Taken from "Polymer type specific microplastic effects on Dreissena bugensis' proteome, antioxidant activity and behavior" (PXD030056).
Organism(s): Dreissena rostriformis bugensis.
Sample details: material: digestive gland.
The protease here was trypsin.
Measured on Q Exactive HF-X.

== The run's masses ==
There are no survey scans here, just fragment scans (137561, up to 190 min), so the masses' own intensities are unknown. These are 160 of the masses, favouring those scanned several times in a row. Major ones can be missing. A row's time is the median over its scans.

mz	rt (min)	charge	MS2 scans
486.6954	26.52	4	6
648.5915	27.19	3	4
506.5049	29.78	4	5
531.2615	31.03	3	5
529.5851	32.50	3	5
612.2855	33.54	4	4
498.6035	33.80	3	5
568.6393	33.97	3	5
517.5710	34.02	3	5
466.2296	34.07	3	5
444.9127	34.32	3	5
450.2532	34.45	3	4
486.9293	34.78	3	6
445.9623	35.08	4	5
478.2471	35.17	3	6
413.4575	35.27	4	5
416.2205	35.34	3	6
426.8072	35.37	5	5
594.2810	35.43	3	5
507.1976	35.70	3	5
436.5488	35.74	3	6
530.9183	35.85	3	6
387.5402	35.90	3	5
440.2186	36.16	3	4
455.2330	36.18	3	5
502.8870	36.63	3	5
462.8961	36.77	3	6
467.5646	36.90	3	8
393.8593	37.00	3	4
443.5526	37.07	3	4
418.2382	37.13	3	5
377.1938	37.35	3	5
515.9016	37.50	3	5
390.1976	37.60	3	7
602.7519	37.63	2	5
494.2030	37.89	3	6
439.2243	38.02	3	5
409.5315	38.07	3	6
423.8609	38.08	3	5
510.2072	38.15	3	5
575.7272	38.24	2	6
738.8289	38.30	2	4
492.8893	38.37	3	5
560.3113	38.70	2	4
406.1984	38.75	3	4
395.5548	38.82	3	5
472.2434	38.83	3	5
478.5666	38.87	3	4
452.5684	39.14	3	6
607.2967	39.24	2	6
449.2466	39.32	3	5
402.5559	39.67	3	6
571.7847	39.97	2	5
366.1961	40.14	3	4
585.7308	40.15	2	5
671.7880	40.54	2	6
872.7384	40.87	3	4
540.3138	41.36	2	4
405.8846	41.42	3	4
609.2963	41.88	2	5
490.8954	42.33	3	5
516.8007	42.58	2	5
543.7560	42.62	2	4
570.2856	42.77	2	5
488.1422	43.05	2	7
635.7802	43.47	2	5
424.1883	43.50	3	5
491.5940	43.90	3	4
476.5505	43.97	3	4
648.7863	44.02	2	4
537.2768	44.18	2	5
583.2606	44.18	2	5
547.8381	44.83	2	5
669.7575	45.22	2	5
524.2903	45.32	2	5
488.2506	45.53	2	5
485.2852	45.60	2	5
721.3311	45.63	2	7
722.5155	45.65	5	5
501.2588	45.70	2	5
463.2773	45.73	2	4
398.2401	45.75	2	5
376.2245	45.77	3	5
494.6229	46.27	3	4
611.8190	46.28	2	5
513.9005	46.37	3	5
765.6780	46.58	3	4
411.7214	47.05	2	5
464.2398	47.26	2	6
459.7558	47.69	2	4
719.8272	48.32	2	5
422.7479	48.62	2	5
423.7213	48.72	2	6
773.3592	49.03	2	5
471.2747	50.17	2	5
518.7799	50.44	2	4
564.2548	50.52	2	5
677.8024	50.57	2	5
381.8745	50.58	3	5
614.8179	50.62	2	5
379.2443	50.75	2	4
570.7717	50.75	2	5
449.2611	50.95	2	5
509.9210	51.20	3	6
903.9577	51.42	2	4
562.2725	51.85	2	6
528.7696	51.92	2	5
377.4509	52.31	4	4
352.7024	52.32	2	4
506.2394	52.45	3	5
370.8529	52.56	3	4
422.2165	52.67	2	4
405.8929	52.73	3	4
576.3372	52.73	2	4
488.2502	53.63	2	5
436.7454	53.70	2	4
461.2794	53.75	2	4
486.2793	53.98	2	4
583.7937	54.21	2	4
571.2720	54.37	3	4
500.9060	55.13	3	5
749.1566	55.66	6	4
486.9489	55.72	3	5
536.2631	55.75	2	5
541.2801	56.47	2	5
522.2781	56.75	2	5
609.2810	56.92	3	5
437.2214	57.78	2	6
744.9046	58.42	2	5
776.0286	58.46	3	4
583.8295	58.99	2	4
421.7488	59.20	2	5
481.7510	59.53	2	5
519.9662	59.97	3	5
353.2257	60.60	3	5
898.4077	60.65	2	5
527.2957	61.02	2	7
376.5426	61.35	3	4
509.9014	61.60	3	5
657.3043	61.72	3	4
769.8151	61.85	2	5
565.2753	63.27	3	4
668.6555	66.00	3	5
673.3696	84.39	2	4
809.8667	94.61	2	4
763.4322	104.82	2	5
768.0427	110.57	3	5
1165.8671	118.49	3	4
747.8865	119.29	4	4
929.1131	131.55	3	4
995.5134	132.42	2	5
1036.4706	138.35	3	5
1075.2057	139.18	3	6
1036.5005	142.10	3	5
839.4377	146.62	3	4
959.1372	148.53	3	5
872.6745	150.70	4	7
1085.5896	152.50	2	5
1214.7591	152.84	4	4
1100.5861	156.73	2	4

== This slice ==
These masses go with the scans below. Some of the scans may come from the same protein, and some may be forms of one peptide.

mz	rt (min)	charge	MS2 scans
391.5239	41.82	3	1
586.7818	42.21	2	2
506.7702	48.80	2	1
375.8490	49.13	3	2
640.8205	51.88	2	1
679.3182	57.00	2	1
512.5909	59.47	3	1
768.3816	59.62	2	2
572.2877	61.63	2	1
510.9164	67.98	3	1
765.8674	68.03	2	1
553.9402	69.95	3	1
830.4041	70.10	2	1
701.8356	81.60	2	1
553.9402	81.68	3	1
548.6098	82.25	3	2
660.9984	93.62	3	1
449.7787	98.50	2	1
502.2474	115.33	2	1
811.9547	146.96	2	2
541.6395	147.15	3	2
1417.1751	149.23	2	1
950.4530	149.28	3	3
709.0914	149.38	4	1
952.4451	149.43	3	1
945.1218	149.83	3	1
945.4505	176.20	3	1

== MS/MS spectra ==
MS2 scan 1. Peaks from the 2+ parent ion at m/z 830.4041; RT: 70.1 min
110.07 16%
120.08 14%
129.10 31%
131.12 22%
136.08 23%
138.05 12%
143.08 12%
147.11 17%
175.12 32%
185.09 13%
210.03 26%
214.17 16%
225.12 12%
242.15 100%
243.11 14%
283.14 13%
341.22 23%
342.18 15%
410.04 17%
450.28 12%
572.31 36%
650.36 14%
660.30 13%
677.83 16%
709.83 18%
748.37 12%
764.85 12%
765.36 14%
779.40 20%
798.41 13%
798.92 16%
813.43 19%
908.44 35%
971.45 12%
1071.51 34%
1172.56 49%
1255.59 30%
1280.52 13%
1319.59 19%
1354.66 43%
Explained peaks: [(175.12, "y_1"), (450.28, "y_3"), (650.36, "y_5"), (779.40, "y_6"), (908.44, "y_7"), (1071.51, "y_8"), (1172.56, "y_9"), (1319.59, "y_10"), (660.30, "y_10^2"), (709.83, "y_11^2"), (242.15, "b_2"), (341.22, "b_3"), (1255.59, "y_10-CH4SO"), (1354.66, "y_11-CH4SO"), (677.83, "y_11-CH4SO^2"), (764.85, "y_12-H2O^2"), (765.36, "y_12-NH3^2"), (225.12, "b_2-NH3"), (798.41, "p-CH4SO^2"), (120.08, "F immonium"), (136.08, "Y immonium")]
Assignment: IQVM(ox)TYEEAEKFR
Match probability: 0.99
Source protein: Catalase (DPMN_042143, A0A9D4HWP6, Dreissena polymorpha)

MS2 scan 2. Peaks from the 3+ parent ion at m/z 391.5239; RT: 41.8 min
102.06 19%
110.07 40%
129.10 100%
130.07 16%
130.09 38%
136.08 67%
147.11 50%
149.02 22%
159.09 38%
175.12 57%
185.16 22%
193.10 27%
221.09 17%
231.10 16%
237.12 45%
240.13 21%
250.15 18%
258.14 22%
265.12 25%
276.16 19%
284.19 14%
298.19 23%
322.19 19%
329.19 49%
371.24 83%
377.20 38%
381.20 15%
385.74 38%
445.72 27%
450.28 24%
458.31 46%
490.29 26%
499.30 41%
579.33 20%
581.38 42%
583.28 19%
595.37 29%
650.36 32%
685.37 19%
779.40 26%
Against scan 1, this peptide measures about 487.24 Da lighter. Recurring here: that scan's y_1, y_3, y_5 and y_6.
Explained peaks: [(175.12, "y_1"), (322.19, "y_2"), (450.28, "y_3"), (579.33, "y_4"), (650.36, "y_5"), (779.40, "y_6"), (265.12, "b_2"), (381.20, "y_6-H2O^2"), (445.72, "y_7-H2O^2"), (237.12, "a_2"), (102.06, "E immonium"), (136.08, "Y immonium")]
Assignment: TYEEAEKFR
Match probability: 0.99
Source protein: Catalase (DPMN_042143, A0A9D4HWP6, Dreissena polymorpha)

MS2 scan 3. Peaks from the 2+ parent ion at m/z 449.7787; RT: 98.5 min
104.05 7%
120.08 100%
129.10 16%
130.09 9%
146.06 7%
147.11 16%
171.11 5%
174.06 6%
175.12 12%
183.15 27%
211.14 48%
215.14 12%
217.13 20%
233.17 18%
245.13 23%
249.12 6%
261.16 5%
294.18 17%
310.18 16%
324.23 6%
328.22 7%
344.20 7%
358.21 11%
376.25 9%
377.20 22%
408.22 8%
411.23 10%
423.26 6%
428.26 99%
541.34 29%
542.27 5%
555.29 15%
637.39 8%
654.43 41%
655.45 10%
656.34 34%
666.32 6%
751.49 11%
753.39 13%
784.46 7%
Explained peaks: [(175.12, "y_1"), (428.26, "y_4"), (541.34, "y_5"), (654.43, "y_6"), (751.49, "y_7"), (376.25, "y_7^2"), (245.13, "b_2"), (358.21, "b_3"), (411.23, "y_4-NH3"), (217.13, "a_2"), (183.15, "int(PL-CO)"), (211.14, "int(PL)"), (324.23, "int(PLI)"), (120.08, "F immonium")]
Assignment: FPLIPVGR
Match probability: 0.99
Source protein: Catalase (DPMN_042143, A0A9D4HWP6, Dreissena polymorpha)

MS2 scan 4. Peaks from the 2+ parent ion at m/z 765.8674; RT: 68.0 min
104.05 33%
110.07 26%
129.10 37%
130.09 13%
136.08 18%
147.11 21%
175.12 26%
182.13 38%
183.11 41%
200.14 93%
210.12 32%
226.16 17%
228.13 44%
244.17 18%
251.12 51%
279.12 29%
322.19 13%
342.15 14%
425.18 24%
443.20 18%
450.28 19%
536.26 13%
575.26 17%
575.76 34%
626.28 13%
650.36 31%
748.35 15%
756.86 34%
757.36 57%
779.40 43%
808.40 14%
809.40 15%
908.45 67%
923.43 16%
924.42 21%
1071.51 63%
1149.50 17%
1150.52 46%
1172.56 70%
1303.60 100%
Against scan 2, the neutral mass is about 358.17 Da heavier. Recurring here: scan 2's y_1, y_2, y_3, y_5 and y_6.
Explained peaks: [(175.12, "y_1"), (322.19, "y_2"), (450.28, "y_3"), (650.36, "y_5"), (779.40, "y_6"), (908.45, "y_7"), (1071.51, "y_8"), (536.26, "y_8^2"), (1172.56, "y_9"), (1303.60, "y_10"), (228.13, "b_2"), (210.12, "b_2-H2O"), (342.15, "b_3-NH3"), (443.20, "b_4-NH3"), (200.14, "a_2"), (756.86, "p-H2O^2"), (757.36, "p-NH3^2"), (104.05, "M immonium"), (136.08, "Y immonium")]
Assignment: QVMTYEEAEKFR
Match probability: 0.99
Source protein: Catalase (DPMN_042143, A0A9D4HWP6, Dreissena polymorpha)

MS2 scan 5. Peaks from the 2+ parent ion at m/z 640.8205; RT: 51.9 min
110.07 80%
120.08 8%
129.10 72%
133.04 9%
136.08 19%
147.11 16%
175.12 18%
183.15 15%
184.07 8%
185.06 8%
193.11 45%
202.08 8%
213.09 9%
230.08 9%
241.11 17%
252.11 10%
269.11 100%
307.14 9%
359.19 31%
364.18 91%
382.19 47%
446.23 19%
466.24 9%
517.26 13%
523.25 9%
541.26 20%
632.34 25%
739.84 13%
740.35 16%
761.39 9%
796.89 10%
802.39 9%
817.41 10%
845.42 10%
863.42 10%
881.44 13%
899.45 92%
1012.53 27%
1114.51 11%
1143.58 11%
Explained peaks: [(147.11, "y_1"), (359.19, "y_3"), (446.23, "y_4"), (517.26, "y_5"), (802.39, "y_8"), (899.45, "y_9"), (1012.53, "y_10"), (1143.58, "y_11"), (269.11, "b_2"), (382.19, "b_3"), (129.10, "y_1-H2O"), (881.44, "y_9-H2O"), (364.18, "b_3-H2O"), (817.41, "b_8-H2O"), (241.11, "a_2"), (213.09, "int(PD)"), (541.26, "int(PGVEAS)"), (110.07, "H immonium")]
Assignment: HMIPGVEASPDK
Match probability: 0.99
Source protein: Catalase (DPMN_042143, A0A9D4HWP6, Dreissena polymorpha)

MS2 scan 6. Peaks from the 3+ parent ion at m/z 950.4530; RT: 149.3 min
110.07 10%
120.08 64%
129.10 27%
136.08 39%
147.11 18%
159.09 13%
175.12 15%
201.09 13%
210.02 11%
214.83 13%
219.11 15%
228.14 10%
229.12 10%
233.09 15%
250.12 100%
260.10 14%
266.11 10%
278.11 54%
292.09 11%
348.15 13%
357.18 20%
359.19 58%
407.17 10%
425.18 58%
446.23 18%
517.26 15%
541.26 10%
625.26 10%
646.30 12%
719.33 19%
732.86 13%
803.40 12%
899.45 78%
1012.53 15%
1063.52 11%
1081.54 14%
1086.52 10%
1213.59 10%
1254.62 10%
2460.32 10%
Against scan 5, this peptide measures about 1568.71 Da heavier. Shared peaks include scan 5's y_1, y_3, y_4, y_5, y_9 and y_10.
Explained peaks: [(147.11, "y_1"), (359.19, "y_3"), (446.23, "y_4"), (517.26, "y_5"), (646.30, "y_6"), (899.45, "y_9"), (1012.53, "y_10"), (732.86, "y_14^2"), (1063.52, "y_20^2"), (278.11, "b_2"), (425.18, "b_3"), (625.26, "b_5"), (129.10, "y_1-H2O"), (260.10, "b_2-H2O"), (407.17, "b_3-H2O"), (250.12, "a_2"), (201.09, "int(AE)"), (219.11, "int(FA)"), (228.14, "int(QV)"), (229.12, "int(EV)"), (348.15, "int(FAE)"), (357.18, "int(VEQ)"), (541.26, "int(PGVEAS)"), (110.07, "H immonium"), (120.08, "F immonium"), (136.08, "Y immonium")]
Assignment: NYFAEVEQVAFSPAHM(ox)IPGVEASPDK
Match probability: 0.90
Source protein: Catalase (DPMN_042143, A0A9D4HWP6, Dreissena polymorpha)

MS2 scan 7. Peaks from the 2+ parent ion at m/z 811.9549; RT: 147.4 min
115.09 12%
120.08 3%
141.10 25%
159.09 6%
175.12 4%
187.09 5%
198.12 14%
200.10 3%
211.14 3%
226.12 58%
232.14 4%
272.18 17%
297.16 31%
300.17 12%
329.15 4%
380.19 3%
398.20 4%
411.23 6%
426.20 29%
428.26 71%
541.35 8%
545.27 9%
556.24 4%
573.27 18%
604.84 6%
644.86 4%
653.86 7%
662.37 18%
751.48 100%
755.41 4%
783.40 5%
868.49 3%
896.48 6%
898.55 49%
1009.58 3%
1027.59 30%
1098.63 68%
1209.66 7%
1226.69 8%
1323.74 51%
Explained peaks: no ion series assigned
Assignment: none found

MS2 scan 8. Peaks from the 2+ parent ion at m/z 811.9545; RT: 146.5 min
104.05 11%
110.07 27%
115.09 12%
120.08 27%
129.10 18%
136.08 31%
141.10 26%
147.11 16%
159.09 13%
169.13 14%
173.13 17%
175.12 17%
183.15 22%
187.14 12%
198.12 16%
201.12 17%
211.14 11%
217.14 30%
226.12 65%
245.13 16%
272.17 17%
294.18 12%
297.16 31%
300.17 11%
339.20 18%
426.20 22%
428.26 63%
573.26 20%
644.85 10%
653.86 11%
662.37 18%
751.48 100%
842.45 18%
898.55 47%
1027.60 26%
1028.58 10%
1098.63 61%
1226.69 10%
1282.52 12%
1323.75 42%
Relative to scan 3, this peptide measures about 724.35 Da heavier. Shared peaks include scan 3's y_1, y_4 and y_7.
Explained peaks: [(175.12, "y_1"), (428.26, "y_4"), (751.48, "y_7"), (898.55, "y_8"), (1098.63, "y_10"), (1226.69, "y_11"), (1323.75, "y_12"), (662.37, "y_12^2"), (300.17, "b_2"), (653.86, "y_12-NH3^2"), (272.17, "a_2"), (183.15, "int(PL-CO)"), (198.12, "int(PQ-CO)"), (211.14, "int(PL)"), (226.12, "int(PQ)"), (426.20, "int(PQGE(me))"), (573.26, "int(PQGE(me)F)"), (120.08, "F immonium"), (159.09, "W immonium")]
Assignment: IWPQGE(me)FPLIPVGR
Match probability: 0.60
Also possible: none of these 0.40
Source protein: Catalase (DPMN_042143, A0A9D4HWP6, Dreissena polymorpha), if the peptide is right

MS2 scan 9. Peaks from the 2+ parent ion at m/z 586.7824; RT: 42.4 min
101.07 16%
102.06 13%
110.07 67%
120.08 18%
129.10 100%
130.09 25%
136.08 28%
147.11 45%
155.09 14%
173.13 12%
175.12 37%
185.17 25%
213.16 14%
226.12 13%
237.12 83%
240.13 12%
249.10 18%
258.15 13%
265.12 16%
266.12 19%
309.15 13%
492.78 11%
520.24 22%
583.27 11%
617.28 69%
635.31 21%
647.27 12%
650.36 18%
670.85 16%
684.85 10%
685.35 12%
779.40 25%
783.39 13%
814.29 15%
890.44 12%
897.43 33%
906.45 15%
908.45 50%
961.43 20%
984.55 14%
Same neutral mass as scan 2, at another charge. The peaks in common include that scan's b_2, y_1, y_5 and y_6.
Explained peaks: [(175.12, "y_1"), (650.36, "y_5"), (779.40, "y_6"), (908.45, "y_7"), (265.12, "b_2"), (890.44, "y_7-H2O"), (237.12, "a_2"), (102.06, "E immonium"), (120.08, "F immonium"), (136.08, "Y immonium")]
Assignment: TYEEAEKFR
Match probability: 0.99
Source protein: Catalase (DPMN_042143, A0A9D4HWP6, Dreissena polymorpha)

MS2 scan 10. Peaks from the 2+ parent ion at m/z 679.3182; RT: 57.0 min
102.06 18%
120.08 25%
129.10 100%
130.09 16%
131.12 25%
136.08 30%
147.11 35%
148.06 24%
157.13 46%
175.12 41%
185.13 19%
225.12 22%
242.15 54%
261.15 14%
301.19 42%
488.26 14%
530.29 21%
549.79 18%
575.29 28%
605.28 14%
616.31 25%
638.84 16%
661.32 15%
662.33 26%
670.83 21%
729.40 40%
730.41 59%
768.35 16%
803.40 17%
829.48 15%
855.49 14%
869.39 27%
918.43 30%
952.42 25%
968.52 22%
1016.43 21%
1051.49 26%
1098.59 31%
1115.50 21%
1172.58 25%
Explained peaks: [(147.11, "y_1"), (605.28, "y_5"), (768.35, "y_6"), (869.39, "y_7"), (1016.43, "y_8"), (1115.50, "y_9"), (242.15, "b_2"), (488.26, "b_4"), (129.10, "y_1-H2O"), (130.09, "y_1-NH3"), (1051.49, "y_9-CH4SO"), (225.12, "b_2-NH3"), (102.06, "E immonium"), (136.08, "Y immonium")]
Assignment: IQVM(ox)TYEEAEK via the M+1 peak
Match probability: 0.99
Source protein: Catalase (DPMN_042143, A0A9D4HWP6, Dreissena polymorpha)

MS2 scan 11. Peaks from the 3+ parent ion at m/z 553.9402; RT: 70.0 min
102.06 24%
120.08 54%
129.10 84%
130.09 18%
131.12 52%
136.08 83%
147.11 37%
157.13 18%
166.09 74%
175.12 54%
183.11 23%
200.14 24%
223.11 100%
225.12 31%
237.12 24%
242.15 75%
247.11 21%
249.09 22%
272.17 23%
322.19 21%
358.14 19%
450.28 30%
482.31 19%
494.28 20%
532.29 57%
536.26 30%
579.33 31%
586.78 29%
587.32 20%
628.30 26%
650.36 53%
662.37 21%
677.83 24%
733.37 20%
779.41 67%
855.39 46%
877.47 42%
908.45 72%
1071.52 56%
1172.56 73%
The same neutral mass as scan 1, at another charge and at about the same time. Shared peaks include that scan's b_2, y_1, y_3, y_5, y_6, y_7, y_8 and y_9.
Explained peaks: [(175.12, "y_1"), (322.19, "y_2"), (450.28, "y_3"), (579.33, "y_4"), (650.36, "y_5"), (779.41, "y_6"), (908.45, "y_7"), (1071.52, "y_8"), (536.26, "y_8^2"), (1172.56, "y_9"), (586.78, "y_9^2"), (242.15, "b_2"), (225.12, "b_2-NH3"), (247.11, "int(VM(ox))"), (249.09, "int(M(ox)T)"), (102.06, "E immonium"), (120.08, "F immonium"), (136.08, "Y immonium")]
Assignment: IQVM(ox)TYEEAEKFR
Match probability: 0.99
Source protein: Catalase (DPMN_042143, A0A9D4HWP6, Dreissena polymorpha)

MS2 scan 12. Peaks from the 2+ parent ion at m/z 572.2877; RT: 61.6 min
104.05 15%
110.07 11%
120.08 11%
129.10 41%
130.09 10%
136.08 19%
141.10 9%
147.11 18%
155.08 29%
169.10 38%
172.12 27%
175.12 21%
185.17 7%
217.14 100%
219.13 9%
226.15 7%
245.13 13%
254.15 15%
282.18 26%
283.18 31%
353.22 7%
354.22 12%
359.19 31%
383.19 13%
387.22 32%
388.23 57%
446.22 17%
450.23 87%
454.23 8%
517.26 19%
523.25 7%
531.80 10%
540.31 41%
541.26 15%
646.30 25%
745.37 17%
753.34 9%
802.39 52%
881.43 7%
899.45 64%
Compared with scan 5, this peptide measures about 137.07 Da lighter. Recurring here: that scan's y_1, y_3, y_4, y_5, y_8 and y_9. Shifted by that mass: scan 5's b_3 to 245.13 (b_2 here).
Explained peaks: [(147.11, "y_1"), (359.19, "y_3"), (446.22, "y_4"), (517.26, "y_5"), (646.30, "y_6"), (745.37, "y_7"), (802.39, "y_8"), (899.45, "y_9"), (450.23, "y_9^2"), (245.13, "b_2"), (129.10, "y_1-H2O"), (130.09, "y_1-NH3"), (881.43, "y_9-H2O"), (217.14, "a_2"), (155.08, "int(PG)"), (254.15, "int(PGV)"), (383.19, "int(PGVE)"), (454.23, "int(PGVEA)"), (541.26, "int(PGVEAS)"), (104.05, "M immonium")]
Assignment: MIPGVEASPDK
Match probability: 0.99
Source protein: Catalase (DPMN_042143, A0A9D4HWP6, Dreissena polymorpha)

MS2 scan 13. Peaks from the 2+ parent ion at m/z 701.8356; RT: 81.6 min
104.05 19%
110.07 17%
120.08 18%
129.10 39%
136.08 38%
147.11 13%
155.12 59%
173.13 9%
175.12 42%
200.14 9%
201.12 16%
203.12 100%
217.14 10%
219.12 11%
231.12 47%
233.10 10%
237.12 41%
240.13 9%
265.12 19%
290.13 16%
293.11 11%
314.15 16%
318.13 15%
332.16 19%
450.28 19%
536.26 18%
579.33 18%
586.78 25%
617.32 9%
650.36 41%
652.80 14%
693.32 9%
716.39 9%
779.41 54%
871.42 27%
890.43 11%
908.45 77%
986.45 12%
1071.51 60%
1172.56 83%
Relative to scan 4, the neutral mass is about 128.06 Da lighter. Shared peaks include scan 4's y_1, y_3, y_5, y_6, y_7, y_8, y_8^2 and y_9.
Explained peaks: [(175.12, "y_1"), (450.28, "y_3"), (579.33, "y_4"), (650.36, "y_5"), (779.41, "y_6"), (908.45, "y_7"), (1071.51, "y_8"), (536.26, "y_8^2"), (1172.56, "y_9"), (586.78, "y_9^2"), (231.12, "b_2"), (332.16, "b_3"), (314.15, "b_3-H2O"), (203.12, "a_2"), (693.32, "p-NH3^2"), (233.10, "int(MT)"), (237.12, "int(TY-CO)"), (265.12, "int(TY)"), (293.11, "int(YE)"), (104.05, "M immonium"), (120.08, "F immonium"), (136.08, "Y immonium")]
Assignment: VMTYEEAEKFR
Match probability: 0.99
Source protein: Catalase (DPMN_042143, A0A9D4HWP6, Dreissena polymorpha)

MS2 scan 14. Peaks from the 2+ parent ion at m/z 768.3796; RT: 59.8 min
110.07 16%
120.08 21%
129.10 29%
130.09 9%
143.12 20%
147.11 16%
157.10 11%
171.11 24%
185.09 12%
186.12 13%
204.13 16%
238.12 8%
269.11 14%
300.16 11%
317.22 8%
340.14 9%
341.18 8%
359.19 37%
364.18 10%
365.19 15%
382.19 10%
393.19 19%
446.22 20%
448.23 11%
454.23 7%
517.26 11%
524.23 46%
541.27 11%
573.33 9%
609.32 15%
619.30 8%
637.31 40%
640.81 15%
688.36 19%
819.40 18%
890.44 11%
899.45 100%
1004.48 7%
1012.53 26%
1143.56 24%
Against scan 5, this peptide measures about 255.12 Da heavier. Shared peaks include scan 5's y_1, y_3, y_4, y_5, y_9, y_10 and y_11. Moved by the same mass: that scan's b_2 to 524.23 (b_5 here), b_3 to 637.31 (b_6 here).
Explained peaks: [(147.11, "y_1"), (359.19, "y_3"), (446.22, "y_4"), (517.26, "y_5"), (899.45, "y_9"), (1012.53, "y_10"), (1143.56, "y_11"), (640.81, "y_12^2"), (185.09, "b_2"), (393.19, "b_4"), (524.23, "b_5"), (637.31, "b_6"), (129.10, "y_1-H2O"), (130.09, "y_1-NH3"), (341.18, "y_3-H2O"), (364.18, "y_7-H2O^2"), (238.12, "b_3-H2O"), (619.30, "b_6-H2O"), (157.10, "a_2"), (365.19, "a_4"), (609.32, "a_6"), (269.11, "int(HM)"), (300.16, "int(VEA)"), (340.14, "int(AHM)"), (382.19, "int(HMI)"), (454.23, "int(PGVEA)"), (110.07, "H immonium")]
Assignment: SPAHMIPGVEASPDK
Match probability: 0.99
Source protein: Catalase (DPMN_042143, A0A9D4HWP6, Dreissena polymorpha)

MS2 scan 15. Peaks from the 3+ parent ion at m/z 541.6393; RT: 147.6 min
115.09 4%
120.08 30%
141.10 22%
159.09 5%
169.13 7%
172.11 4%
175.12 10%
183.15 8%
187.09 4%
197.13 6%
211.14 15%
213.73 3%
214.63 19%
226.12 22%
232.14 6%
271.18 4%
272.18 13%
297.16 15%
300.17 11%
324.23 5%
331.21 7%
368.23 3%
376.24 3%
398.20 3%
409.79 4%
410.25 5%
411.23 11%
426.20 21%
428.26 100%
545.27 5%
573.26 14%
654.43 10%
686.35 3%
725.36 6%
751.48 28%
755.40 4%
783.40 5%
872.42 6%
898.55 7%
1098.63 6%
Against scan 3, the neutral mass is about 724.35 Da heavier. Recurring here: that scan's y_1, y_4, y_6, y_7 and y_7^2.
Explained peaks: [(175.12, "y_1"), (232.14, "y_2"), (331.21, "y_3"), (428.26, "y_4"), (214.63, "y_4^2"), (271.18, "y_5^2"), (654.43, "y_6"), (751.48, "y_7"), (376.24, "y_7^2"), (898.55, "y_8"), (1098.63, "y_10"), (300.17, "b_2"), (725.36, "b_6"), (872.42, "b_7"), (410.25, "y_4-H2O"), (411.23, "y_4-NH3"), (272.18, "a_2"), (169.13, "int(PV-CO)"), (183.15, "int(PL-CO)"), (197.13, "int(PV)"), (211.14, "int(PL)"), (226.12, "int(PQ)"), (324.23, "int(PLI)"), (426.20, "int(PQGE(me))"), (573.26, "int(PQGE(me)F)"), (120.08, "F immonium"), (159.09, "W immonium")]
Assignment: IWPQGE(me)FPLIPVGR
Match probability: 0.90
Source protein: Catalase (DPMN_042143, A0A9D4HWP6, Dreissena polymorpha)

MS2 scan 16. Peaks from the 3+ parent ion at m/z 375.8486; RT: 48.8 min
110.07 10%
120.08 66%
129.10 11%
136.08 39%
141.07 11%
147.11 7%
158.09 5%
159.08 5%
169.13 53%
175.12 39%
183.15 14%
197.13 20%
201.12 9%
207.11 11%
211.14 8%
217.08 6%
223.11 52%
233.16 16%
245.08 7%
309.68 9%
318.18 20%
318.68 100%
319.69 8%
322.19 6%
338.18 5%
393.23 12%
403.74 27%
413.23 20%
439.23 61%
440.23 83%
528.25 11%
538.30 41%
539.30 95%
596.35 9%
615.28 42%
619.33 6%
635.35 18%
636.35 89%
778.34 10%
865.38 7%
Explained peaks: [(175.12, "y_1"), (413.23, "y_3"), (207.11, "y_3^2"), (528.25, "y_4"), (615.28, "y_5"), (778.34, "y_6"), (865.38, "y_7"), (158.09, "y_1-NH3"), (233.16, "a_2"), (110.07, "H immonium"), (120.08, "F immonium"), (136.08, "Y immonium")]
Assignment: LFSYSDTHR
Match probability: 0.99
Source protein: Catalase (DPMN_042143, A0A9D4HWP6, Dreissena polymorpha)

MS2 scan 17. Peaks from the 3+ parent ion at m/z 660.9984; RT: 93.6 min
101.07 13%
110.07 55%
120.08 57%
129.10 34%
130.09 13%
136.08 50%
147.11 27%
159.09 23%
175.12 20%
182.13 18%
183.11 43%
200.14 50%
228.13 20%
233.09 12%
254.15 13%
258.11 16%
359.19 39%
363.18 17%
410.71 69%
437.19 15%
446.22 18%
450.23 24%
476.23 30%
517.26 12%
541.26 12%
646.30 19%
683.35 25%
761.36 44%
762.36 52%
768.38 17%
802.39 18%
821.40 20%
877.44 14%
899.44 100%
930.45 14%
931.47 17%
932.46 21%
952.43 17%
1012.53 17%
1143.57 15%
Compared with scan 14, this peptide measures about 445.23 Da heavier. Recurring here: that scan's y_1, y_3, y_4, y_5, y_9, y_10 and y_11.
Explained peaks: [(147.11, "y_1"), (359.19, "y_3"), (446.22, "y_4"), (517.26, "y_5"), (646.30, "y_6"), (802.39, "y_8"), (899.44, "y_9"), (450.23, "y_9^2"), (1012.53, "y_10"), (1143.57, "y_11"), (877.44, "y_17^2"), (228.13, "b_2"), (768.38, "b_15^2"), (129.10, "y_1-H2O"), (130.09, "y_1-NH3"), (683.35, "b_7-H2O"), (821.40, "b_8-NH3"), (410.71, "b_8-H2O^2"), (952.43, "b_9-NH3"), (476.23, "b_9-H2O^2"), (101.07, "a_1"), (200.14, "a_2"), (254.15, "int(PGV)"), (437.19, "int(PAHM)"), (541.26, "int(PGVEAS)"), (110.07, "H immonium"), (120.08, "F immonium")]
Assignment: QVAFSPAHMIPGVEASPDK
Match probability: 0.99
Source protein: Catalase (DPMN_042143, A0A9D4HWP6, Dreissena polymorpha)

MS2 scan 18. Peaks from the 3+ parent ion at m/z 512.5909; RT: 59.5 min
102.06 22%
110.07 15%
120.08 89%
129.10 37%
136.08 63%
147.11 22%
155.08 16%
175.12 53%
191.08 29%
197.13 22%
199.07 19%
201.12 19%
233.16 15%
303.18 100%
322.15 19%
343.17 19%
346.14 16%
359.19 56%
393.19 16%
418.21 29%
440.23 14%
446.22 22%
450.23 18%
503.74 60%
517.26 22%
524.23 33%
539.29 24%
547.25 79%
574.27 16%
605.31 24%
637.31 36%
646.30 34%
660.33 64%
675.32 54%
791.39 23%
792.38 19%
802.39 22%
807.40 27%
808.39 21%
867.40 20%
The same neutral mass as scan 14, in a different charge state and at about the same time. Recurring here: that scan's b_4, b_5, b_6, y_1, y_3, y_4 and y_5.
Explained peaks: [(147.11, "y_1"), (359.19, "y_3"), (446.22, "y_4"), (517.26, "y_5"), (646.30, "y_6"), (802.39, "y_8"), (450.23, "y_9^2"), (393.19, "b_4"), (524.23, "b_5"), (637.31, "b_6"), (791.39, "b_8"), (129.10, "y_1-H2O"), (102.06, "E immonium"), (110.07, "H immonium")]
Assignment: SPAHMIPGVEASPDK
Match probability: 0.99
Source protein: Catalase (DPMN_042143, A0A9D4HWP6, Dreissena polymorpha)

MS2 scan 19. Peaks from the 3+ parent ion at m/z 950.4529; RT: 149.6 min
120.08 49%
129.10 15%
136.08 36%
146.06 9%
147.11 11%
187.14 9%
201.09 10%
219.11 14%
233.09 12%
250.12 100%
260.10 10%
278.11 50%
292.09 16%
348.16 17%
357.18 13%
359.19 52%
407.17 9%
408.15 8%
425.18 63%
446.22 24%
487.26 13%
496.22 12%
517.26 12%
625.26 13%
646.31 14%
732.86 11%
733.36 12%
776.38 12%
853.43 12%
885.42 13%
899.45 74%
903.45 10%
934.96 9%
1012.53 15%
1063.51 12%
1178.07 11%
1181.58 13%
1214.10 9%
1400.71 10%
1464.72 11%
Same precursor as scan 6 and at about the same time. Shared peaks include scan 6's y_3, y_4, y_5, y_6, y_9, y_10, y_14^2 and y_20^2.
Explained peaks: [(147.11, "y_1"), (359.19, "y_3"), (446.22, "y_4"), (517.26, "y_5"), (646.31, "y_6"), (899.45, "y_9"), (1012.53, "y_10"), (1464.72, "y_14"), (732.86, "y_14^2"), (776.38, "y_15^2"), (885.42, "y_17^2"), (934.96, "y_18^2"), (1063.51, "y_20^2"), (278.11, "b_2"), (425.18, "b_3"), (496.22, "b_4"), (625.26, "b_5"), (129.10, "y_1-H2O"), (1400.71, "y_14-CH4SO"), (853.43, "y_17-CH4SO^2"), (260.10, "b_2-H2O"), (407.17, "b_3-H2O"), (408.15, "b_3-NH3"), (250.12, "a_2"), (201.09, "int(AE)"), (219.11, "int(FA)"), (348.16, "int(FAE)"), (357.18, "int(VEQ)"), (120.08, "F immonium"), (136.08, "Y immonium"), (733.36, "y_14^2 13C")]
Assignment: NYFAEVEQVAFSPAHM(ox)IPGVEASPDK
Match probability: 0.99
Source protein: Catalase (DPMN_042143, A0A9D4HWP6, Dreissena polymorpha)

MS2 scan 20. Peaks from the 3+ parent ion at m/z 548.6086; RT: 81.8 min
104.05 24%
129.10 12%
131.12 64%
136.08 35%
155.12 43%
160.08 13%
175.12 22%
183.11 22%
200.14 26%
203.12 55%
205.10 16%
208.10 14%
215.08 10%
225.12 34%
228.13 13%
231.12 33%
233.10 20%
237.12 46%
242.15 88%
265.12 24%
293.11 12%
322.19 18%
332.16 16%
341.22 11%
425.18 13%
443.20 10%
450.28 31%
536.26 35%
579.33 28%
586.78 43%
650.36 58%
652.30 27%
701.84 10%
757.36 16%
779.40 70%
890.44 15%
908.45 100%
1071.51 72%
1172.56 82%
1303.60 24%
Relative to scan 1, this peptide measures about 15.99 Da lighter. The peaks in common include scan 1's b_3, y_1, y_3, y_5, y_6, y_7, y_8 and y_9. Moved by the same mass, divided by the ion's charge: that scan's y_10 to 1303.60, y_10^2 to 652.30, y_11^2 to 701.84.
Explained peaks: [(175.12, "y_1"), (322.19, "y_2"), (450.28, "y_3"), (579.33, "y_4"), (650.36, "y_5"), (779.40, "y_6"), (908.45, "y_7"), (1071.51, "y_8"), (536.26, "y_8^2"), (1172.56, "y_9"), (586.78, "y_9^2"), (1303.60, "y_10"), (652.30, "y_10^2"), (701.84, "y_11^2"), (242.15, "b_2"), (341.22, "b_3"), (890.44, "y_7-H2O"), (757.36, "y_12-NH3^2"), (225.12, "b_2-NH3"), (200.14, "int(QV-CO)"), (203.12, "int(VM-CO)"), (205.10, "int(MT-CO)"), (215.08, "int(MT-H2O)"), (228.13, "int(QV)"), (231.12, "int(VM)"), (233.10, "int(MT)"), (237.12, "int(TY-CO)"), (265.12, "int(TY)"), (293.11, "int(YE)"), (332.16, "int(VMT)"), (104.05, "M immonium"), (136.08, "Y immonium")]
Assignment: IQVMTYEEAEKFR
Match probability: 0.99
Source protein: Catalase (DPMN_042143, A0A9D4HWP6, Dreissena polymorpha)

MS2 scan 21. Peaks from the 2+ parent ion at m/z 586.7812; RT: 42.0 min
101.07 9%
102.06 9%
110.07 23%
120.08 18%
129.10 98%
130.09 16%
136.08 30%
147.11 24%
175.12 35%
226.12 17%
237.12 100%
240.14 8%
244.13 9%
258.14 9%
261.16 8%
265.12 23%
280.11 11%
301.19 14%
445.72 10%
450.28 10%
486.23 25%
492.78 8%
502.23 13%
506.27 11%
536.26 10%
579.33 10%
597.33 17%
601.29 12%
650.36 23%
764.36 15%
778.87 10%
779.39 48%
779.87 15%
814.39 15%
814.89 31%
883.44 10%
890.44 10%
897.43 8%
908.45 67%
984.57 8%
Same neutral mass as scan 2, at another charge and at about the same time. The peaks in common include that scan's b_2, y_1, y_3, y_4 and y_5.
Explained peaks: [(175.12, "y_1"), (450.28, "y_3"), (579.33, "y_4"), (650.36, "y_5"), (908.45, "y_7"), (536.26, "y_8^2"), (265.12, "b_2"), (890.44, "y_7-H2O"), (445.72, "y_7-H2O^2"), (237.12, "a_2"), (240.14, "int(EK-H2O)"), (258.14, "int(EK)"), (102.06, "E immonium"), (120.08, "F immonium"), (136.08, "Y immonium")]
Assignment: TYEEAEKFR
Match probability: 0.99
Source protein: Catalase (DPMN_042143, A0A9D4HWP6, Dreissena polymorpha)

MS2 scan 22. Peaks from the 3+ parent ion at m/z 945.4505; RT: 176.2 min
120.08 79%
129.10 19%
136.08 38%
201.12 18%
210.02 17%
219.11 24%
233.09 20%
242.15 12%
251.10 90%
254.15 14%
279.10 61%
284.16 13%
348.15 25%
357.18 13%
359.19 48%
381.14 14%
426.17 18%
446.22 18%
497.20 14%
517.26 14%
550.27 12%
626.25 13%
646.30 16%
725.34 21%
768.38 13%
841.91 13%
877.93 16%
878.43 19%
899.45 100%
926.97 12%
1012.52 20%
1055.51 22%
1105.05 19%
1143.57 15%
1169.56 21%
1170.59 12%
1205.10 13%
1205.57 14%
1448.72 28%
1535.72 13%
Relative to scan 19, the neutral mass is about 15.01 Da lighter. The peaks in common include scan 19's y_3, y_4, y_5, y_6, y_9 and y_10.
Explained peaks: [(359.19, "y_3"), (446.22, "y_4"), (517.26, "y_5"), (646.30, "y_6"), (899.45, "y_9"), (1012.52, "y_10"), (1143.57, "y_11"), (1448.72, "y_14"), (768.38, "y_15^2"), (841.91, "y_16^2"), (926.97, "y_18^2"), (1055.51, "y_20^2"), (1105.05, "y_21^2"), (1169.56, "y_22^2"), (1205.10, "y_23^2"), (279.10, "b_2"), (426.17, "b_3"), (497.20, "b_4"), (626.25, "b_5"), (129.10, "y_1-H2O"), (251.10, "a_2"), (219.11, "int(FA)"), (254.15, "int(PGV)"), (348.15, "int(FAE)"), (357.18, "int(VEQ)"), (120.08, "F immonium"), (136.08, "Y immonium")]
Assignment: N(deam)YFAEVEQVAFSPAHMIPGVEASPDK
Match probability: 0.98
Source protein: Catalase (DPMN_042143, A0A9D4HWP6, Dreissena polymorpha)

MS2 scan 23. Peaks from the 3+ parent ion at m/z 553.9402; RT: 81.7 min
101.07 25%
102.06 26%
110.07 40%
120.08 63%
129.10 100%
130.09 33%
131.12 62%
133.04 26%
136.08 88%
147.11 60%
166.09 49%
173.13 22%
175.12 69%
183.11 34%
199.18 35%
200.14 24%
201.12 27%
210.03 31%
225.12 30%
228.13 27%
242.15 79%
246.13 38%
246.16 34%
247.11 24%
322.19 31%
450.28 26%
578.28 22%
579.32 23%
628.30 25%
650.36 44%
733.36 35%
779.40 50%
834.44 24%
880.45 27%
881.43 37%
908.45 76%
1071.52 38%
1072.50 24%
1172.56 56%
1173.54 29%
The same precursor as scan 11, but 12 min later. The peaks in common include scan 11's y_2, y_3, y_4, y_5, y_6, y_7, y_8 and y_9.
Explained peaks: [(175.12, "y_1"), (322.19, "y_2"), (450.28, "y_3"), (579.32, "y_4"), (650.36, "y_5"), (779.40, "y_6"), (908.45, "y_7"), (1071.52, "y_8"), (1172.56, "y_9"), (242.15, "b_2"), (225.12, "b_2-NH3"), (200.14, "int(QV-CO)"), (228.13, "int(QV)"), (247.11, "int(VM(ox))"), (101.07, "Q immonium"), (102.06, "E immonium"), (120.08, "F immonium"), (136.08, "Y immonium")]
Assignment: IQVM(ox)TYEEAEKFR
Match probability: 0.99
Source protein: Catalase (DPMN_042143, A0A9D4HWP6, Dreissena polymorpha)

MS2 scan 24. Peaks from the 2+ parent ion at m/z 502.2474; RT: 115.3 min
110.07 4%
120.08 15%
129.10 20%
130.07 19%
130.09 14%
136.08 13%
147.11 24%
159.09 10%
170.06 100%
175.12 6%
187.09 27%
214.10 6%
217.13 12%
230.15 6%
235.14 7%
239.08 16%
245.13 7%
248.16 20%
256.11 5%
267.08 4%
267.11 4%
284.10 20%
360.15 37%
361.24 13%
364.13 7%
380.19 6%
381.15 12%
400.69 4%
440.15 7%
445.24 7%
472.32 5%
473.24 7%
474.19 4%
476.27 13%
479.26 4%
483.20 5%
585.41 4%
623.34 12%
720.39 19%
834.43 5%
Explained peaks: [(147.11, "y_1"), (248.16, "y_2"), (361.24, "y_3"), (476.27, "y_4"), (623.34, "y_5"), (720.39, "y_6"), (284.10, "b_2"), (381.15, "b_3"), (129.10, "y_1-H2O"), (130.09, "y_1-NH3"), (230.15, "y_2-H2O"), (400.69, "y_7-NH3^2"), (267.08, "b_2-NH3"), (364.13, "b_3-NH3"), (256.11, "a_2"), (360.15, "int(PFD)"), (473.24, "int(PFDL)"), (120.08, "F immonium"), (159.09, "W immonium")]
Assignment: WN(-nh3)PFDLTK
Match probability: 0.75
Also possible: none of these 0.25
Source protein: Catalase (DPMN_042143, A0A9D4HWP6, Dreissena polymorpha), if the peptide is right

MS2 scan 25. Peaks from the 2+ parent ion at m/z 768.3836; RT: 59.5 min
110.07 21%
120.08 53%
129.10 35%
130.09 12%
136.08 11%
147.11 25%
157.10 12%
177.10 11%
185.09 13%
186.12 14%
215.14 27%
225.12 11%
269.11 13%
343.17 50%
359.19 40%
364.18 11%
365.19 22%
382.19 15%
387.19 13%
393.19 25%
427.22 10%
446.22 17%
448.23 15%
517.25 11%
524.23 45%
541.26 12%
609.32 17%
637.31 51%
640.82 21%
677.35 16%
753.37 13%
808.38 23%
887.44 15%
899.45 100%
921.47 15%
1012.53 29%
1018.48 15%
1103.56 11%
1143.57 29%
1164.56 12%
The same neutral mass as scan 18, at another charge and at about the same time. Recurring here: scan 18's b_4, b_5, b_6, y_1, y_3 and y_4.
Explained peaks: [(147.11, "y_1"), (359.19, "y_3"), (446.22, "y_4"), (899.45, "y_9"), (1012.53, "y_10"), (1143.57, "y_11"), (640.82, "y_12^2"), (185.09, "b_2"), (393.19, "b_4"), (524.23, "b_5"), (637.31, "b_6"), (129.10, "y_1-H2O"), (130.09, "y_1-NH3"), (387.19, "b_8-H2O^2"), (157.10, "a_2"), (365.19, "a_4"), (609.32, "a_6"), (269.11, "int(HM)"), (382.19, "int(HMI)"), (541.26, "int(PGVEAS)"), (110.07, "H immonium")]
Assignment: SPAHMIPGVEASPDK
Match probability: 0.99
Source protein: Catalase (DPMN_042143, A0A9D4HWP6, Dreissena polymorpha)

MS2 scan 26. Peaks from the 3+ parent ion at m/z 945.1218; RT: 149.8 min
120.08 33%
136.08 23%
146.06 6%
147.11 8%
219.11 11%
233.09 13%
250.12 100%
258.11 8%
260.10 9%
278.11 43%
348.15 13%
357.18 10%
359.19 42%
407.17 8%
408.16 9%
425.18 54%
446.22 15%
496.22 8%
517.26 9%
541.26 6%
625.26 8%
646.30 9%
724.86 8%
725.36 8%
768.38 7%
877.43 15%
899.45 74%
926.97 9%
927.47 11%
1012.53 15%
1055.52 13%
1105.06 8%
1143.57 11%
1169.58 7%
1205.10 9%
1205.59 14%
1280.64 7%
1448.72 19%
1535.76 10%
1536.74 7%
Compared with scan 22, this peptide measures about 0.99 Da lighter. Recurring here: that scan's y_11, y_14, y_15^2, y_18^2, y_20^2, y_21^2, y_22^2 and y_23^2. Moved by the same mass: scan 22's b_2 to 278.11, b_3 to 425.18, b_4 to 496.22, b_5 to 625.26.
Explained peaks: [(147.11, "y_1"), (359.19, "y_3"), (446.22, "y_4"), (517.26, "y_5"), (646.30, "y_6"), (899.45, "y_9"), (1012.53, "y_10"), (1143.57, "y_11"), (1280.64, "y_12"), (1448.72, "y_14"), (724.86, "y_14^2"), (1535.76, "y_15"), (768.38, "y_15^2"), (877.43, "y_17^2"), (926.97, "y_18^2"), (1055.52, "y_20^2"), (1105.06, "y_21^2"), (1169.58, "y_22^2"), (1205.10, "y_23^2"), (278.11, "b_2"), (425.18, "b_3"), (496.22, "b_4"), (625.26, "b_5"), (260.10, "b_2-H2O"), (407.17, "b_3-H2O"), (408.16, "b_3-NH3"), (250.12, "a_2"), (219.11, "int(FA)"), (258.11, "int(EQ)"), (348.15, "int(FAE)"), (357.18, "int(VEQ)"), (541.26, "int(PGVEAS)"), (120.08, "F immonium"), (136.08, "Y immonium"), (725.36, "y_14^2 13C"), (927.47, "y_18^2 13C")]
Assignment: NYFAEVEQVAFSPAHMIPGVEASPDK
Match probability: 0.99
Source protein: Catalase (DPMN_042143, A0A9D4HWP6, Dreissena polymorpha)

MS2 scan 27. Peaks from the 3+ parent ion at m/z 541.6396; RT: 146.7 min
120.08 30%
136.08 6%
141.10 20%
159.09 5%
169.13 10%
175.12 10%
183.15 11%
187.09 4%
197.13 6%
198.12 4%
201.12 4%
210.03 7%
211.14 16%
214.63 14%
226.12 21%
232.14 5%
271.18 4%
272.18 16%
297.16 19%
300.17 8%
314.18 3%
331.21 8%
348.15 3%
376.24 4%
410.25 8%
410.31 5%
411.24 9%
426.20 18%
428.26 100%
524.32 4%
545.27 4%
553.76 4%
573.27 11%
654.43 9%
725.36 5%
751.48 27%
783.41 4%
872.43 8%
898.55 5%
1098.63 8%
The same precursor as scan 15. The peaks in common include scan 15's y_4, y_4^2, y_5^2, y_6, y_7, y_7^2, y_8 and y_10.
Explained peaks: [(175.12, "y_1"), (232.14, "y_2"), (331.21, "y_3"), (428.26, "y_4"), (214.63, "y_4^2"), (271.18, "y_5^2"), (654.43, "y_6"), (751.48, "y_7"), (376.24, "y_7^2"), (898.55, "y_8"), (1098.63, "y_10"), (300.17, "b_2"), (725.36, "b_6"), (872.43, "b_7"), (314.18, "y_3-NH3"), (410.25, "y_4-H2O"), (411.24, "y_4-NH3"), (524.32, "y_5-NH3"), (272.18, "a_2"), (169.13, "int(PV-CO)"), (183.15, "int(PL-CO)"), (197.13, "int(PV)"), (198.12, "int(PQ-CO)"), (211.14, "int(PL)"), (226.12, "int(PQ)"), (348.15, "int(GE(me)F)"), (426.20, "int(PQGE(me))"), (573.27, "int(PQGE(me)F)"), (120.08, "F immonium"), (159.09, "W immonium")]
Assignment: IWPQGE(me)FPLIPVGR
Match probability: 0.85
Also possible: none of these 0.15
Source protein: Catalase (DPMN_042143, A0A9D4HWP6, Dreissena polymorpha)

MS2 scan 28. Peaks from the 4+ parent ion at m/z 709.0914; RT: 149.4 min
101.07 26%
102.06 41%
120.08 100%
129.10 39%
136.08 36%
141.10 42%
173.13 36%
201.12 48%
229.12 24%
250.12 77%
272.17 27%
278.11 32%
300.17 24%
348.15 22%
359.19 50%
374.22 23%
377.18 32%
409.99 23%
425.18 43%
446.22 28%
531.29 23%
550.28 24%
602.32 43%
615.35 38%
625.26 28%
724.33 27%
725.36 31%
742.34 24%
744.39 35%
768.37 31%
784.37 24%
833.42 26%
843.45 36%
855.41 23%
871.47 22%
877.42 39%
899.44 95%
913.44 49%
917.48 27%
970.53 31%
The same neutral mass as scan 26, at another charge and at about the same time. The peaks in common include that scan's b_2, b_3, b_5, y_3, y_4, y_9, y_15^2 and y_17^2.
Explained peaks: [(359.19, "y_3"), (446.22, "y_4"), (899.44, "y_9"), (768.37, "y_15^2"), (877.42, "y_17^2"), (278.11, "b_2"), (425.18, "b_3"), (625.26, "b_5"), (724.33, "b_6"), (129.10, "y_1-H2O"), (784.37, "y_8-H2O"), (250.12, "a_2"), (201.12, "int(EV-CO)"), (229.12, "int(EV)"), (348.15, "int(FAE)"), (550.28, "int(PAHMI)"), (101.07, "Q immonium"), (102.06, "E immonium"), (120.08, "F immonium"), (136.08, "Y immonium")]
Assignment: NYFAEVEQVAFSPAHMIPGVEASPDK
Match probability: 0.90
Source protein: Catalase (DPMN_042143, A0A9D4HWP6, Dreissena polymorpha)

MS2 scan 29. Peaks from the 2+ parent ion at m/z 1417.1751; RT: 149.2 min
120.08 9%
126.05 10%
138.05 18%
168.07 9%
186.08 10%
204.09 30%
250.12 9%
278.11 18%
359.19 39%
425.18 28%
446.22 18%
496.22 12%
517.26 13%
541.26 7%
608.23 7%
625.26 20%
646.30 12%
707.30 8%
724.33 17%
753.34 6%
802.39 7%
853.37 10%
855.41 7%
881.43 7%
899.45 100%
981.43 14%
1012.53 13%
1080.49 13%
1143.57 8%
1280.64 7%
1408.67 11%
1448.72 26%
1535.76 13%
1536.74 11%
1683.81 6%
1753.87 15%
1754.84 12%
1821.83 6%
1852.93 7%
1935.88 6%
The same neutral mass as scan 28, in a different charge state and at about the same time. Shared peaks include scan 28's b_2, b_3, b_5, b_6, y_3, y_4 and y_9.
Explained peaks: [(359.19, "y_3"), (446.22, "y_4"), (517.26, "y_5"), (646.30, "y_6"), (802.39, "y_8"), (899.45, "y_9"), (1012.53, "y_10"), (1143.57, "y_11"), (1280.64, "y_12"), (1448.72, "y_14"), (1535.76, "y_15"), (1753.87, "y_17"), (1852.93, "y_18"), (278.11, "b_2"), (425.18, "b_3"), (496.22, "b_4"), (625.26, "b_5"), (724.33, "b_6"), (853.37, "b_7"), (981.43, "b_8"), (1080.49, "b_9"), (1821.83, "b_16"), (881.43, "y_9-H2O"), (608.23, "b_5-NH3"), (707.30, "b_6-NH3"), (250.12, "a_2"), (1408.67, "p-NH3^2"), (541.26, "int(PGVEAS)"), (120.08, "F immonium")]
Assignment: NYFAEVEQVAFSPAHMIPGVEASPDK
Match probability: 0.99
Source protein: Catalase (DPMN_042143, A0A9D4HWP6, Dreissena polymorpha)

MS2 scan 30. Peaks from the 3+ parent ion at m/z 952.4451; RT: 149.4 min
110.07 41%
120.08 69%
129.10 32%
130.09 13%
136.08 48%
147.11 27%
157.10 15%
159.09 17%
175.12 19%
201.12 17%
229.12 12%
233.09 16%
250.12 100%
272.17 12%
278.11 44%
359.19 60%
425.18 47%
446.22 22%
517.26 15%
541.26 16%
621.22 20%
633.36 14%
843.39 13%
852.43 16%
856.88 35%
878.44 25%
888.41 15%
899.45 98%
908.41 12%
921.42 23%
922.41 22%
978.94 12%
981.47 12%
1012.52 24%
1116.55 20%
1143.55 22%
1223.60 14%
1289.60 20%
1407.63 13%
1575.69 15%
Explained peaks: [(147.11, "y_1"), (359.19, "y_3"), (446.22, "y_4"), (517.26, "y_5"), (899.45, "y_9"), (1012.52, "y_10"), (1143.55, "y_11"), (1289.60, "y_24^2"), (278.11, "b_2"), (425.18, "b_3"), (1407.63, "b_12"), (1575.69, "b_14"), (856.88, "b_15^2"), (922.41, "b_16^2"), (978.94, "b_17^2"), (129.10, "y_1-H2O"), (130.09, "y_1-NH3"), (250.12, "a_2"), (157.10, "int(GV)"), (201.12, "int(EV-CO)"), (229.12, "int(EV)"), (541.26, "int(PGVEAS)"), (110.07, "H immonium"), (120.08, "F immonium"), (136.08, "Y immonium")]
Assignment: NYFAEVEQVAFSPAHMIPGVEASPDK plus a sodium ion in place of a proton (+21.982 Da), site not determined
Match probability: 0.40
Also possible: none of these 0.60
Source protein: Catalase (DPMN_042143, A0A9D4HWP6, Dreissena polymorpha), if the peptide is right

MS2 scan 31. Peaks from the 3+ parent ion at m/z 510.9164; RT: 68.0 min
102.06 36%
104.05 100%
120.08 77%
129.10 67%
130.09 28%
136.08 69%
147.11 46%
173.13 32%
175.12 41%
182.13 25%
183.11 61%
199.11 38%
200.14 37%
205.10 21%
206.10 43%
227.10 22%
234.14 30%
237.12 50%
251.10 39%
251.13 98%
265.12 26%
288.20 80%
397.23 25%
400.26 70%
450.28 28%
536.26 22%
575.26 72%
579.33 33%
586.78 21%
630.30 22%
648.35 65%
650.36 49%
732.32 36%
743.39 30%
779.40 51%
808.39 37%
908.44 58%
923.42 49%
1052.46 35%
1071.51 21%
Same neutral mass as scan 4, in a different charge state and at about the same time. Shared peaks include that scan's y_1, y_3, y_5, y_6, y_7, y_8 and y_8^2.
Explained peaks: [(175.12, "y_1"), (450.28, "y_3"), (579.33, "y_4"), (650.36, "y_5"), (779.40, "y_6"), (908.44, "y_7"), (1071.51, "y_8"), (536.26, "y_8^2"), (586.78, "y_9^2"), (200.14, "a_2"), (102.06, "E immonium"), (104.05, "M immonium"), (120.08, "F immonium"), (136.08, "Y immonium")]
Assignment: QVMTYEEAEKFR
Match probability: 0.99
Source protein: Catalase (DPMN_042143, A0A9D4HWP6, Dreissena polymorpha)

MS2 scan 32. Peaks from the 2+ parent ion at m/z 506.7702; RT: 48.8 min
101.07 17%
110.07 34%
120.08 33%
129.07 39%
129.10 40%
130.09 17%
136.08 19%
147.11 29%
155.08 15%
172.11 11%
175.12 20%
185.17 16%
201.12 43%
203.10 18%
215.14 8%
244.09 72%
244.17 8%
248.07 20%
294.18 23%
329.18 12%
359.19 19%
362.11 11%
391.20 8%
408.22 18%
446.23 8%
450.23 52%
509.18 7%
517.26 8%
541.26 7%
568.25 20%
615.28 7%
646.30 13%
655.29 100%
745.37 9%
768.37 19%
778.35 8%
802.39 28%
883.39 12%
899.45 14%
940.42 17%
Relative to scan 12, the neutral mass is about 131.03 Da lighter. Recurring here: scan 12's y_3, y_4, y_5, y_6, y_7, y_8, y_9 and y_9^2.
Explained peaks: [(147.11, "y_1"), (359.19, "y_3"), (446.23, "y_4"), (517.26, "y_5"), (646.30, "y_6"), (745.37, "y_7"), (802.39, "y_8"), (899.45, "y_9"), (450.23, "y_9^2"), (129.10, "y_1-H2O"), (130.09, "y_1-NH3"), (541.26, "int(PGVEAS)")]
Assignment: IPGVEASPDK
Match probability: 0.99
Source protein: Catalase (DPMN_042143, A0A9D4HWP6, Dreissena polymorpha)

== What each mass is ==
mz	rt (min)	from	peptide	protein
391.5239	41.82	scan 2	TYEEAEKFR	Catalase (A0A9D4HWP6)
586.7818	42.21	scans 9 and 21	TYEEAEKFR	Catalase (A0A9D4HWP6)
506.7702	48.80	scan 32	IPGVEASPDK	Catalase (A0A9D4HWP6)
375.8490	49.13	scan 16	LFSYSDTHR	Catalase (A0A9D4HWP6)
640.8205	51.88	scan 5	HMIPGVEASPDK	Catalase (A0A9D4HWP6)
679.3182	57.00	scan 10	IQVM(ox)TYEEAEK via the M+1 peak	Catalase (A0A9D4HWP6)
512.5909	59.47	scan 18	SPAHMIPGVEASPDK	Catalase (A0A9D4HWP6)
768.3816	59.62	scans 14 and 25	SPAHMIPGVEASPDK	Catalase (A0A9D4HWP6)
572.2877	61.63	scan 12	MIPGVEASPDK	Catalase (A0A9D4HWP6)
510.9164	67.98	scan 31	QVMTYEEAEKFR	Catalase (A0A9D4HWP6)
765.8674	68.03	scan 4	QVMTYEEAEKFR	Catalase (A0A9D4HWP6)
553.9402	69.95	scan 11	IQVM(ox)TYEEAEKFR	Catalase (A0A9D4HWP6)
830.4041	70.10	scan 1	IQVM(ox)TYEEAEKFR	Catalase (A0A9D4HWP6)
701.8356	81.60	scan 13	VMTYEEAEKFR	Catalase (A0A9D4HWP6)
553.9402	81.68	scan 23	IQVM(ox)TYEEAEKFR	Catalase (A0A9D4HWP6)
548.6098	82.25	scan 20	IQVMTYEEAEKFR	Catalase (A0A9D4HWP6)
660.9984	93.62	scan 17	QVAFSPAHMIPGVEASPDK	Catalase (A0A9D4HWP6)
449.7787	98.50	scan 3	FPLIPVGR	Catalase (A0A9D4HWP6)
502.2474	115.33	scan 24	WN(-nh3)PFDLTK (uncertain)	Catalase (A0A9D4HWP6), if the peptide is right
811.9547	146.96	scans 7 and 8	IWPQGE(me)FPLIPVGR (uncertain)	Catalase (A0A9D4HWP6), if the peptide is right
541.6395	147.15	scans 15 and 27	IWPQGE(me)FPLIPVGR	Catalase (A0A9D4HWP6)
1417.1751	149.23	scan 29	NYFAEVEQVAFSPAHMIPGVEASPDK	Catalase (A0A9D4HWP6)
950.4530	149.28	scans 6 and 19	NYFAEVEQVAFSPAHM(ox)IPGVEASPDK	Catalase (A0A9D4HWP6)
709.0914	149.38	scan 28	NYFAEVEQVAFSPAHMIPGVEASPDK	Catalase (A0A9D4HWP6)
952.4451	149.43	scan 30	NYFAEVEQVAFSPAHMIPGVEASPDK and a sodium ion in place of a proton (+21.982 Da), position not fixed by the fragments (only a guess)	Catalase (A0A9D4HWP6), if the peptide is right
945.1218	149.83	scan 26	NYFAEVEQVAFSPAHMIPGVEASPDK	Catalase (A0A9D4HWP6)
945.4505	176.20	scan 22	N(deam)YFAEVEQVAFSPAHMIPGVEASPDK	Catalase (A0A9D4HWP6)

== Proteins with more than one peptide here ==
- Scans 1, 2, 3, 4, 5, 6, 9, 10, 11, 12, 13, 14, 15, 16, 17, 18, 19, 20, 21, 22, 23, 25, 26, 27, 28, 29, 31 and 32: 14 peptides of Catalase (DPMN_042143, A0A9D4HWP6, Dreissena polymorpha). These scans cover residues 278-290, 299-312, 321-346 and 352-360 of its 510 residues. Scans 8, 24 and 30 may belong here too.